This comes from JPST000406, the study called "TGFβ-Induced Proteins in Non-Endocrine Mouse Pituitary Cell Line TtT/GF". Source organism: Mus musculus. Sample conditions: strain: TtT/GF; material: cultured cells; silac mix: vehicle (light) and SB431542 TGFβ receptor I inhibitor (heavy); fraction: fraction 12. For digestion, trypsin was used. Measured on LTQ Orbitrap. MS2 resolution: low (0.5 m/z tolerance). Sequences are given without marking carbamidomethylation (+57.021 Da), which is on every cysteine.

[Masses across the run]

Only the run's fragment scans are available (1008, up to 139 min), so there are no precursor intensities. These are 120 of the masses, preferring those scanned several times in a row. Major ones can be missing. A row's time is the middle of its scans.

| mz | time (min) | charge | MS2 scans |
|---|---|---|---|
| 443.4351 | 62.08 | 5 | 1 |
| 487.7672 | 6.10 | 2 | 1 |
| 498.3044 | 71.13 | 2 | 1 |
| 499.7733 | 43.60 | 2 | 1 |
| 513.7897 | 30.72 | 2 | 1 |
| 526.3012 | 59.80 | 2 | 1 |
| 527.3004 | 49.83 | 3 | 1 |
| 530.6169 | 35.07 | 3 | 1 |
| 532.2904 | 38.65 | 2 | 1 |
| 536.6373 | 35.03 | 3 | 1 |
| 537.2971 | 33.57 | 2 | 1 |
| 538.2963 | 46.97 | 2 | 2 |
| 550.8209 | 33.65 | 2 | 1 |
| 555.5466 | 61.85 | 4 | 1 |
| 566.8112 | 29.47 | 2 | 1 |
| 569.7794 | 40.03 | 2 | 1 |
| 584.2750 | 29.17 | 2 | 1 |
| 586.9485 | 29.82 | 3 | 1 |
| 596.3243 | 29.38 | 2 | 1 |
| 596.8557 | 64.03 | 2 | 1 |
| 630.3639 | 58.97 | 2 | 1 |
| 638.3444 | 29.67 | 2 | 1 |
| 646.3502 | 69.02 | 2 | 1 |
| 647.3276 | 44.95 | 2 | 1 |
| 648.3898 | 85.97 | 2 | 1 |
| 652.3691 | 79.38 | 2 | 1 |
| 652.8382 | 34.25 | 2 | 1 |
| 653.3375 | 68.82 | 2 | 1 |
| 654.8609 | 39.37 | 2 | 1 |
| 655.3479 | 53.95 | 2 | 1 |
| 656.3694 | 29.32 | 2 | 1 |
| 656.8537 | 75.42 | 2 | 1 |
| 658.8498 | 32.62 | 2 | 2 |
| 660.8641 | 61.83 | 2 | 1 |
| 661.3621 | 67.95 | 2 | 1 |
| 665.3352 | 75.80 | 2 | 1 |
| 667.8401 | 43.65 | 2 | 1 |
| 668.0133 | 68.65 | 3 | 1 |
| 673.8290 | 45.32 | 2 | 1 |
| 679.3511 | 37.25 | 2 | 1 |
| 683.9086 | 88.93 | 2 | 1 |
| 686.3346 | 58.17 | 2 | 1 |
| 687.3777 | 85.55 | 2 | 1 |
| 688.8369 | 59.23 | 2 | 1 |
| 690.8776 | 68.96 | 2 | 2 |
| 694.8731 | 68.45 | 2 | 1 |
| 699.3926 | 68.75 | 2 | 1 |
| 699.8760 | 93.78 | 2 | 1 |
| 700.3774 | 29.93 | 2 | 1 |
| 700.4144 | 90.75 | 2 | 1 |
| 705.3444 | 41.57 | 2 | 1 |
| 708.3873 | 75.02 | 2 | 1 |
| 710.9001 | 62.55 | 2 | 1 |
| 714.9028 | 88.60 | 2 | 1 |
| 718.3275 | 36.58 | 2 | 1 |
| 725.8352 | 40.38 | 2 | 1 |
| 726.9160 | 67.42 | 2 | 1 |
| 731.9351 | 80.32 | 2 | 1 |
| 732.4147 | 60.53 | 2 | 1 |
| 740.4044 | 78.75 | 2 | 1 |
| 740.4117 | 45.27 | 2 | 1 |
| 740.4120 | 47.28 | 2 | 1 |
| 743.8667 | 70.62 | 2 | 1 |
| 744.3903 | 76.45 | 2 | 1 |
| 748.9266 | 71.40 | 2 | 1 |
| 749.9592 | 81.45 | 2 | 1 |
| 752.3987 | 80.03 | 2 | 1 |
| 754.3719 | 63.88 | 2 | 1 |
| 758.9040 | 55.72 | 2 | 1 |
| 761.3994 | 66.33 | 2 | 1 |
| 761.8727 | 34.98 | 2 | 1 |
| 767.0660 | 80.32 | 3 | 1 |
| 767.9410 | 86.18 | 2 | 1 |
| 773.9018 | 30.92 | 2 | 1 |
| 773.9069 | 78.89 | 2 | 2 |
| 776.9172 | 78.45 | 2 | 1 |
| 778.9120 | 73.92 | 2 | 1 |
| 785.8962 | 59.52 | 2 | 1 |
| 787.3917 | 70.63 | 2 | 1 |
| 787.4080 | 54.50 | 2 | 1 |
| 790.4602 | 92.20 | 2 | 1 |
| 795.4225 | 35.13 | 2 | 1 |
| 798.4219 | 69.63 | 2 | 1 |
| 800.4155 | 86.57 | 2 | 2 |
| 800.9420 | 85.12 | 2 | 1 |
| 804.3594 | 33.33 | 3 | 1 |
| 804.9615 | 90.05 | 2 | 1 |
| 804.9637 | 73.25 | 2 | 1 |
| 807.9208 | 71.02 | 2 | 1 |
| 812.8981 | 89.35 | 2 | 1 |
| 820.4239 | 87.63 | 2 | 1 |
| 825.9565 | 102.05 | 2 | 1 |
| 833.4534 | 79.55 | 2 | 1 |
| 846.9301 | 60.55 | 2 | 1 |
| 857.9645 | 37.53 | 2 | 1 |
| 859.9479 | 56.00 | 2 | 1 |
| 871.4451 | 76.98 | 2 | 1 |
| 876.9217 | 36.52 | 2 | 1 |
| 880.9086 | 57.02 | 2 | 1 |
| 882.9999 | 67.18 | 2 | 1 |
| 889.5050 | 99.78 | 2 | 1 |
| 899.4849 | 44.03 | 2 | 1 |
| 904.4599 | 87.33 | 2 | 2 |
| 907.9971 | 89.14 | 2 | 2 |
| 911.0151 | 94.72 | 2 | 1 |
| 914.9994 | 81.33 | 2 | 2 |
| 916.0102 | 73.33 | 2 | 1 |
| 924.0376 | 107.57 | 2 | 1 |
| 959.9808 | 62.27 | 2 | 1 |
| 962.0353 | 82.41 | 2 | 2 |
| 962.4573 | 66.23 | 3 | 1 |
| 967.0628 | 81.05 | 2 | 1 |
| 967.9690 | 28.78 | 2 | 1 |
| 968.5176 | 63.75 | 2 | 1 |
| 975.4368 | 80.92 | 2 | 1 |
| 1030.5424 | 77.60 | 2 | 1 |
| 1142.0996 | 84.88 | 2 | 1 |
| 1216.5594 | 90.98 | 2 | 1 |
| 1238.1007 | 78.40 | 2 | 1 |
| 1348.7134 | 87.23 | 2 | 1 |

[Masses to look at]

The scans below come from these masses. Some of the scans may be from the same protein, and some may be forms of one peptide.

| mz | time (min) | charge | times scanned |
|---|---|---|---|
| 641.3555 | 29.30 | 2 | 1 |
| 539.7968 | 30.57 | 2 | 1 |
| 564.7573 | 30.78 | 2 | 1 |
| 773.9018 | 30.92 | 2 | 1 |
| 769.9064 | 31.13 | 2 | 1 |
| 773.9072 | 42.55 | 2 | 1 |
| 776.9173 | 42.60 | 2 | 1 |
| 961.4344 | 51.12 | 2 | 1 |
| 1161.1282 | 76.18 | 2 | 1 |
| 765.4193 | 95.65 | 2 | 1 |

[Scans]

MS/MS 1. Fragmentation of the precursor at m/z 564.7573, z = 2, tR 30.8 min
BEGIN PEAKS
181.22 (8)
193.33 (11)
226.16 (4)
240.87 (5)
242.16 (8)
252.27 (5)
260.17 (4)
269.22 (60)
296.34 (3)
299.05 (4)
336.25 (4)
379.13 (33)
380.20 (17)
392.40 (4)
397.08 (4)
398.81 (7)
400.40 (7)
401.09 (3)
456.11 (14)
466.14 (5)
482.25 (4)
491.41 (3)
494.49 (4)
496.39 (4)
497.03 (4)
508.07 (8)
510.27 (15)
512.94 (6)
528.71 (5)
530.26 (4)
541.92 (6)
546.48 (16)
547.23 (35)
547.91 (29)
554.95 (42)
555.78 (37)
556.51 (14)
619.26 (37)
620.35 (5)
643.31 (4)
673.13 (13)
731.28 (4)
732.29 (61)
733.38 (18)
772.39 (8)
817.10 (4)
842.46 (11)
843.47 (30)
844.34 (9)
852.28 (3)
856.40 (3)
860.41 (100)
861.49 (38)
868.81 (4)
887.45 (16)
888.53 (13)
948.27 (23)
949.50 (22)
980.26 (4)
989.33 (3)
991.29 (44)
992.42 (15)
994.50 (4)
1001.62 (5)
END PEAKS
ID: HMQLYCDR[Label:13C(6)] - 99%
Protein: DNA replication licensing factor MCM5 (Mcm5, P49718)
Fragment matches:
181.22,y_1
269.22,b_2
379.13,b_3-H2O
397.08,b_3
456.11,y_3
482.25,a_4
496.39,y_7++
510.27,b_4
556.51,parent-NH3++
619.26,y_4
620.35,y_4 M+1
673.13,b_5
732.29,y_5
733.38,y_5 M+1
842.46,y_6-H2O
860.41,y_6
861.49,y_6 M+1
948.27,b_7
991.29,y_7
992.42,y_7 M+1

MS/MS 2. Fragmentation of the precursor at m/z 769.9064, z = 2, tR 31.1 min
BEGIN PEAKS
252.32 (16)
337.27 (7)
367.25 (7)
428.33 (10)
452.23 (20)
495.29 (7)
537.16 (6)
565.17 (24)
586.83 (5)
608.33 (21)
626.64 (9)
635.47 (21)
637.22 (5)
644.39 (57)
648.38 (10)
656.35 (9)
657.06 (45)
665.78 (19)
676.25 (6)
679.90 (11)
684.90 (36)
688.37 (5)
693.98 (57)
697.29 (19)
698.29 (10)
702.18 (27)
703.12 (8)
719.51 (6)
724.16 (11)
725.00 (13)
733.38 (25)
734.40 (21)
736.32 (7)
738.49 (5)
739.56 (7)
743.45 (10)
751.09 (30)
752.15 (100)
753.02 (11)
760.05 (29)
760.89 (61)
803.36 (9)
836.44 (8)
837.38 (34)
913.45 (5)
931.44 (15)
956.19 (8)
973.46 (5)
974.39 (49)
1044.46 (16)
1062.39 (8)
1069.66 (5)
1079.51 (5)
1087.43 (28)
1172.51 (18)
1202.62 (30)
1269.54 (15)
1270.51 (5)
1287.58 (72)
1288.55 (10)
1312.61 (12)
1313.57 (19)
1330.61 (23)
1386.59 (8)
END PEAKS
ID: AHQDIHTQLQDVK[Label:13C(6)] - 99%
Protein: Golgi integral membrane protein 4 (Golim4, Q8BXA1)
Fragment matches:
252.32,y_2
337.27,b_3
367.25,y_3
452.23,b_4
495.29,y_4
537.16,a_5
565.17,b_5
586.83,b_10++
608.33,y_5
644.39,b_11++
665.78,y_11++
693.98,b_12++
702.18,b_6
703.12,b_6 M+1
719.51,y_6-NH3
736.32,y_6
760.89,parent-H2O++
803.36,b_7
837.38,y_7
913.45,b_8-H2O
931.44,b_8
974.39,y_8
1044.46,b_9
1069.66,y_9-H2O
1087.43,y_9
1172.51,b_10
1202.62,y_10
1269.54,b_11-H2O
1287.58,b_11
1288.55,b_11 M+1
1312.61,y_11-H2O
1313.57,y_11-NH3
1330.61,y_11
1386.59,b_12

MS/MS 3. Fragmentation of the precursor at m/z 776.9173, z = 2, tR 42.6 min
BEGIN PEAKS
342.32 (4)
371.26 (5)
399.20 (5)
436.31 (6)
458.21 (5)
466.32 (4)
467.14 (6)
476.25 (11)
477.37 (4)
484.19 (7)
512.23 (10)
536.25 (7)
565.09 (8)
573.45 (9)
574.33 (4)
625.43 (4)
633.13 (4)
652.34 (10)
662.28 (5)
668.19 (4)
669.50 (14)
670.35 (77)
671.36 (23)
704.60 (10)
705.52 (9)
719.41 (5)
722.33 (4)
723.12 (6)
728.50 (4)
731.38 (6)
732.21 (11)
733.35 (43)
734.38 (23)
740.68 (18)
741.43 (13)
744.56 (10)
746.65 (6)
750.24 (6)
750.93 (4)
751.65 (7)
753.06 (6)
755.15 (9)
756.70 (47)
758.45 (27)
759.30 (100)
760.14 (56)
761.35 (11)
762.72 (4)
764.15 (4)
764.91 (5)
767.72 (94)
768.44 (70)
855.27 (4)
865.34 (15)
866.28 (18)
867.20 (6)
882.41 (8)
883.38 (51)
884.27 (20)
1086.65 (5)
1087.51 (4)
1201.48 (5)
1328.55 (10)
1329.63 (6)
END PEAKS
ID: HSQNGFIVPPPPEK[Label:13C(6)] - 85%; else something else - 15%
Protein: Sorting nexin-1 (Snx1, Q9WV80)
Fragment matches:
458.21,y_4-H2O
467.14,b_4
476.25,y_4
477.37,y_4 M+1
573.45,y_5
574.33,y_5 M+1
652.34,y_6-H2O
670.35,y_6
767.72,parent-H2O++
865.34,b_8-H2O
882.41,y_8
883.38,b_8
884.27,b_8 M+1
1086.65,y_10
1087.51,y_10 M+1
1328.55,y_12
1329.63,y_12 M+1

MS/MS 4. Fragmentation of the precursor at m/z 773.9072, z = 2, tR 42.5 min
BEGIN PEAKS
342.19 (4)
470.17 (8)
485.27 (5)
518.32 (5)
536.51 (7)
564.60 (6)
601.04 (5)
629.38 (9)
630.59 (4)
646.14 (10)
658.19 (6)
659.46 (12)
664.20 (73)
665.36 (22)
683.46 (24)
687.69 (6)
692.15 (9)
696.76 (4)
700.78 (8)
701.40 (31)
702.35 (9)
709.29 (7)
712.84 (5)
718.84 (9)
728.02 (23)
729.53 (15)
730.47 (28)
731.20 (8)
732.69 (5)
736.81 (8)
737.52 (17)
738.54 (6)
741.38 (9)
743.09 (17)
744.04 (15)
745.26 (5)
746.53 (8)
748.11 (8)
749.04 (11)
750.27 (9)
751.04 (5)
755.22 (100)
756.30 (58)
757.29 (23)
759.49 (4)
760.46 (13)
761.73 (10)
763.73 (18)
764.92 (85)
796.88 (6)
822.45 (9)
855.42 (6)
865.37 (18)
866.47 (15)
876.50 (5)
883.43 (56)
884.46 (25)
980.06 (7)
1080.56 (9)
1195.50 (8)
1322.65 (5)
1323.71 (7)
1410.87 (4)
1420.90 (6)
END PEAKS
Relative to scan 3, the neutral mass is about 6.02 Da lighter. The peaks in common include that scan's b_8. Shifted by that mass: that scan's y_4 to 470.17, y_6 to 664.20, y_8 to 876.50, y_10 to 1080.56, y_12 to 1322.65.
ID: HSQNGFIVPPPPEK - 99%
Protein: Sorting nexin-1 (Snx1, Q9WV80)
Fragment matches:
470.17,y_4
664.20,y_6
665.36,y_6 M+1
700.78,b_13++
764.92,parent-H2O++
855.42,a_8
865.37,b_8-H2O
876.50,y_8
883.43,b_8
884.46,b_8 M+1
1080.56,y_10
1322.65,y_12

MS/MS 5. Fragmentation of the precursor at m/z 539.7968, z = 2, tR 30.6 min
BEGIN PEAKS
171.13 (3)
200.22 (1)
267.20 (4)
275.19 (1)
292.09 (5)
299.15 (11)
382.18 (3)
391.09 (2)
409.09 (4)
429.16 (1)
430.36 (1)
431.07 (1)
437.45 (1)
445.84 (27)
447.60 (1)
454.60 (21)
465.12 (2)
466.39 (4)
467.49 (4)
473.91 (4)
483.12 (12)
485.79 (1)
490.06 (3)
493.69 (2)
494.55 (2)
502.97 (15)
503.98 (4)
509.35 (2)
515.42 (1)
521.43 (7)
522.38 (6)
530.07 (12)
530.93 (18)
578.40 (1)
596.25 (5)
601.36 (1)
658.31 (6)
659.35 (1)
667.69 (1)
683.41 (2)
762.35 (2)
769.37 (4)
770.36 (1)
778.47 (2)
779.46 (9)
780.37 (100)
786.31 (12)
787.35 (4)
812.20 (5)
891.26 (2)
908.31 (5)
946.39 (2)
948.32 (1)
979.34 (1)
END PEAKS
ID: VAQPSITDNK[Label:13C(6)] - 99%
Protein: Filamin-A (Flna, Q8BTM8)
Fragment matches:
171.13,b_2
267.20,y_2
299.15,b_3
382.18,y_3
445.84,y_8-H2O++
454.60,y_8++
483.12,y_4 or b_5
530.93,parent-H2O++
683.41,y_6
780.37,y_7
812.20,b_8
891.26,y_8-NH3

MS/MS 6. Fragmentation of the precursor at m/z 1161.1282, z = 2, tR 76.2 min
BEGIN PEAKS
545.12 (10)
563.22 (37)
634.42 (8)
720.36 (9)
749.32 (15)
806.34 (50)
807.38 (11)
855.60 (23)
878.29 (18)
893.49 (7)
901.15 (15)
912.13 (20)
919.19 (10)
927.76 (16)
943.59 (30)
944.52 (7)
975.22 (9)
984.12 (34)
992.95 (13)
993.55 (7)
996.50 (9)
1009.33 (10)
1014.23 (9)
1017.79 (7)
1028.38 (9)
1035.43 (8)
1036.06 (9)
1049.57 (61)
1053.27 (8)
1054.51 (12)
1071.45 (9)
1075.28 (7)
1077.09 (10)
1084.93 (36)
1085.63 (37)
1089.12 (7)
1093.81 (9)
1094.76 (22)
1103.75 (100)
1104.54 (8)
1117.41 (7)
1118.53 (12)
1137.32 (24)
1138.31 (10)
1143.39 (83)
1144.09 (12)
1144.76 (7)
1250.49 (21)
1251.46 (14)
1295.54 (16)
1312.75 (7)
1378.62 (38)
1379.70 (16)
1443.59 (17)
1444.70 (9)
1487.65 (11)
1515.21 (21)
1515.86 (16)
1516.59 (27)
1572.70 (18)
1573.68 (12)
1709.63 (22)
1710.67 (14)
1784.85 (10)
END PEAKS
ID: DGNVLLHEMQIQHPTASLIAK[Label:13C(6)] - 70%; else DGNVLLHEMQIQHPTASIIAK[Label:13C(6)] - 30%
The I/L forms fit the peaks equally well.
Protein: T-complex protein 1 subunit zeta (Cct6a, P80317) (or a close relative)
Fragment matches (best match):
749.32,b_7
806.34,y_8
807.38,y_8 M+1
855.60,y_15++
878.29,b_8
912.13,y_16++
943.59,y_9
944.52,y_9 M+1
992.95,b_18++
1009.33,b_9
1017.79,y_18++
1049.57,b_19++
1054.51,y_10-NH3
1071.45,y_10
1075.28,y_19++
1084.93,b_20++
1103.75,y_20++
1137.32,b_10
1138.31,b_10 M+1
1250.49,b_11
1251.46,b_11 M+1
1295.54,y_12-NH3
1312.75,y_12
1378.62,b_12
1379.70,b_12 M+1
1443.59,y_13
1444.70,y_13 M+1
1487.65,a_13
1572.70,y_14
1573.68,y_14 M+1
1709.63,y_15
1710.67,y_15 M+1
1784.85,b_16

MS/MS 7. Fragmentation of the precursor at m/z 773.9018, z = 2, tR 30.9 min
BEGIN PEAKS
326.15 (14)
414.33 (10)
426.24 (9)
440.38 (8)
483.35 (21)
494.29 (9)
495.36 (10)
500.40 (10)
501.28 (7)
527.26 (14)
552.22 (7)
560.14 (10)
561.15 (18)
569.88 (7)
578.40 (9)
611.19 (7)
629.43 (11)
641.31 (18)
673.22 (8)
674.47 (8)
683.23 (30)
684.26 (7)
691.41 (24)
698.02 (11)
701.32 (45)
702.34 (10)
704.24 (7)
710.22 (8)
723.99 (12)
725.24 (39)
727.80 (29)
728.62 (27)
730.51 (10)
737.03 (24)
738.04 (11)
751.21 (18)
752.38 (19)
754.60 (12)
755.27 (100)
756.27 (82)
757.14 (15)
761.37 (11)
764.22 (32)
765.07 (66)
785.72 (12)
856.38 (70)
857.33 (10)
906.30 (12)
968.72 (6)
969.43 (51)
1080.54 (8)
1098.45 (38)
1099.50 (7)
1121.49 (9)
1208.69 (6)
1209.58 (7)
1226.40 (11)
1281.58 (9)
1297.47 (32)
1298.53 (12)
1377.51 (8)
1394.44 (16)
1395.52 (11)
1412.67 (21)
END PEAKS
ID: K[Label:13C(6)]DAQELSQNTCIK[Label:13C(6)] - 99%
Protein: Nucleolar RNA helicase 2 (Ddx21, Q9JIK5)
Fragment matches:
426.24,y_3
527.26,y_4
552.22,b_10-H2O++
560.14,b_5-H2O
561.15,b_5-NH3
641.31,y_5
673.22,b_6-H2O
691.41,b_6
698.02,b_12++ or y_12-H2O++
761.37,b_7-NH3
765.07,parent-H2O++
856.38,y_7
857.33,y_7 M+1
906.30,b_8
969.43,y_8
1080.54,y_9-H2O
1098.45,y_9
1099.50,y_9 M+1
1121.49,b_10
1208.69,y_10-H2O
1209.58,y_10-NH3
1281.58,b_11
1297.47,y_11
1298.53,y_11 M+1
1377.51,b_12-NH3
1412.67,y_12

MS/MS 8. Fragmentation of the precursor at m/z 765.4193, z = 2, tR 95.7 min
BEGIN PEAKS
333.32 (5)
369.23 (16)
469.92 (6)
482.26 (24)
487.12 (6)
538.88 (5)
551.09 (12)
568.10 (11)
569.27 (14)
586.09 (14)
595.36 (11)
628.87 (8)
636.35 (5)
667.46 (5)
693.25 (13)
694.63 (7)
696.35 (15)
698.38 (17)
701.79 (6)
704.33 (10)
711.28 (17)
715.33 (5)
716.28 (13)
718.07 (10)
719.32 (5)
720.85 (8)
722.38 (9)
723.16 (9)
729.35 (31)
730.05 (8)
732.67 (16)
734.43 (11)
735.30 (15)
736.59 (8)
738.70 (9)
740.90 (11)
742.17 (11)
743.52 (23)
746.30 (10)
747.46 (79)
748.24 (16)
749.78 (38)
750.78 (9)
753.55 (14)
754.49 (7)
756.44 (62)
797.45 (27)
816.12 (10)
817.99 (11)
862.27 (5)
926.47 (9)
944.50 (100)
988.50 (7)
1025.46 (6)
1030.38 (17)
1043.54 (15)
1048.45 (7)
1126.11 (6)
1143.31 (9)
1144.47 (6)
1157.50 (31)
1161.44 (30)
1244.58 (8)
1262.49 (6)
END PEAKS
ID: GTDVNVFTTILTSR[Label:13C(6)] - 99%
Protein: Annexin A1 (Anxa1, P10107)
Fragment matches:
369.23,y_3
482.26,y_4
487.12,b_5
569.27,b_6-NH3
586.09,b_6
595.36,y_5
628.87,y_11++
696.35,y_6
715.33,b_7-H2O
716.28,b_7-NH3
756.44,parent-H2O++
797.45,y_7
926.47,y_8-H2O
944.50,y_8
1025.46,y_9-H2O
1030.38,b_10-H2O
1043.54,y_9
1048.45,b_10
1157.50,y_10
1161.44,b_11
1244.58,b_12-H2O
1262.49,b_12

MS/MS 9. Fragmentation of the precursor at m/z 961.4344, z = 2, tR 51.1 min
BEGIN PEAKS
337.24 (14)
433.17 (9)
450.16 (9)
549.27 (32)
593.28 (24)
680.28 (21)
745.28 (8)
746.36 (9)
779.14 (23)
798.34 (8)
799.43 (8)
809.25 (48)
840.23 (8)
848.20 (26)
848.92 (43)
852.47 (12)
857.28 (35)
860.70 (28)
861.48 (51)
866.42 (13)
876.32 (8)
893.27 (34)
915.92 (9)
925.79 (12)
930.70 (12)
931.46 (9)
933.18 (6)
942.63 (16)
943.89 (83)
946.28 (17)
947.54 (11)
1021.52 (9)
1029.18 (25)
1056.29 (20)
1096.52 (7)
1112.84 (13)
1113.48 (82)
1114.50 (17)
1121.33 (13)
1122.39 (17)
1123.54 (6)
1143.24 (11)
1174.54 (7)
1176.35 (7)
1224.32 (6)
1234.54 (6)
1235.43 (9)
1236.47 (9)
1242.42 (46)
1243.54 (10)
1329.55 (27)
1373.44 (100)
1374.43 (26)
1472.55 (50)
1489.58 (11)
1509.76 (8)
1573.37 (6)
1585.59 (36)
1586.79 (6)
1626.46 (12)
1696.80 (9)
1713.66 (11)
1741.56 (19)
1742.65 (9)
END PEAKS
ID: AHQLVMEGYNWCHDR[Label:13C(6)] - 99%
Protein: Serine/threonine-protein phosphatase 2A catalytic subunit alpha isoform (Ppp2ca, P63330) (or a close relative)
Fragment matches:
337.24,b_3
433.17,y_3 or b_4-NH3
450.16,b_4
549.27,b_5
593.28,y_4
680.28,b_6
745.28,b_12++
779.14,y_5
809.25,b_7
857.28,y_13++
866.42,b_8
876.32,y_6-NH3
893.27,y_6
925.79,y_14++
1056.29,y_7
1096.52,y_8-NH3
1113.48,y_8
1114.50,y_8 M+1
1224.32,y_9-H2O
1242.42,y_9
1243.54,y_9 M+1
1329.55,b_11
1373.44,y_10
1374.43,y_10 M+1
1472.55,y_11
1489.58,b_12
1585.59,y_12
1586.79,y_12 M+1
1626.46,b_13
1713.66,y_13
1741.56,b_14
1742.65,b_14 M+1

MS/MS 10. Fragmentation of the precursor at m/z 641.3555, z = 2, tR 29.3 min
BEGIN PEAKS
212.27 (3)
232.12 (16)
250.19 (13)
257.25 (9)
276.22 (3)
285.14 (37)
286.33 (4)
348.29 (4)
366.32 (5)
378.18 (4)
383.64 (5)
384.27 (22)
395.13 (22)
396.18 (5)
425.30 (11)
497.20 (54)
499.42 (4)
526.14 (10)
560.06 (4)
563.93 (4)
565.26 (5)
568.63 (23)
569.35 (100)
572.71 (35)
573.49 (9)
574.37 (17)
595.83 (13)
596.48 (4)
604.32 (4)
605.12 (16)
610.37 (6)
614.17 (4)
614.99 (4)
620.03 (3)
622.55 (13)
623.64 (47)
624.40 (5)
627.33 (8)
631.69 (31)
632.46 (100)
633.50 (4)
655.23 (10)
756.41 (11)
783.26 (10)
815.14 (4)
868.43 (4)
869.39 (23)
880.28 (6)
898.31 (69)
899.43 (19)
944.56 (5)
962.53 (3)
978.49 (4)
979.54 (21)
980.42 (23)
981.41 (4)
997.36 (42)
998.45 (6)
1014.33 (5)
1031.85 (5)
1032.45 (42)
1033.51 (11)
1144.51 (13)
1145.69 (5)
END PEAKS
ID: HFQLEQDK[Label:13C(6)]PK[Label:13C(6)] - 99%
Protein: Fatty acid synthase (Fasn, P19096)
Fragment matches:
232.12,y_2-H2O
250.19,y_2
257.25,a_2
285.14,b_2
366.32,y_3-H2O
384.27,y_3
395.13,b_3-H2O
526.14,b_4
572.71,y_9++
610.37,y_5-NH3
632.46,parent-H2O++
655.23,b_5
756.41,y_6
783.26,b_6
869.39,y_7
880.28,b_7-H2O
898.31,b_7
899.43,b_7 M+1
979.54,y_8-H2O
980.42,y_8-NH3
981.41,y_8-NH3 M+1
997.36,y_8
998.45,y_8 M+1
1014.33,b_8-H2O
1032.45,b_8
1033.51,b_8 M+1
1144.51,y_9
1145.69,y_9 M+1

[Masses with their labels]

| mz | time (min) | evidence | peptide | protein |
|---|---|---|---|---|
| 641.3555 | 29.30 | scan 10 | HFQLEQDK[Label:13C(6)]PK[Label:13C(6)] | Fasn |
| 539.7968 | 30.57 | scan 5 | VAQPSITDNK[Label:13C(6)] | Flna |
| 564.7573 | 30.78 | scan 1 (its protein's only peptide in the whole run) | HMQLYCDR[Label:13C(6)] | Mcm5 (rests on one peptide) |
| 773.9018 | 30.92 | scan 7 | K[Label:13C(6)]DAQELSQNTCIK[Label:13C(6)] | Ddx21 |
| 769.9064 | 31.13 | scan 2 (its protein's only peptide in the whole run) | AHQDIHTQLQDVK[Label:13C(6)] | Golim4 (rests on one peptide) |
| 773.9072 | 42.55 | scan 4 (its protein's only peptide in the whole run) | HSQNGFIVPPPPEK | Snx1 (rests on one peptide) |
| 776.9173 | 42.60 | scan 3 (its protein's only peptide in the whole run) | HSQNGFIVPPPPEK[Label:13C(6)] | Snx1 (rests on one peptide) |
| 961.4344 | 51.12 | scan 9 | AHQLVMEGYNWCHDR[Label:13C(6)] | Ppp2ca (or a close relative) |
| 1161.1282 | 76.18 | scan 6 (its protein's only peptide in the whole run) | DGNVLLHEMQIQHPTASLIAK[Label:13C(6)] (I or L uncertain) | Cct6a (or a close relative) (rests on one peptide) |
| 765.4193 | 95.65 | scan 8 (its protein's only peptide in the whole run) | GTDVNVFTTILTSR[Label:13C(6)] | Anxa1 (rests on one peptide) |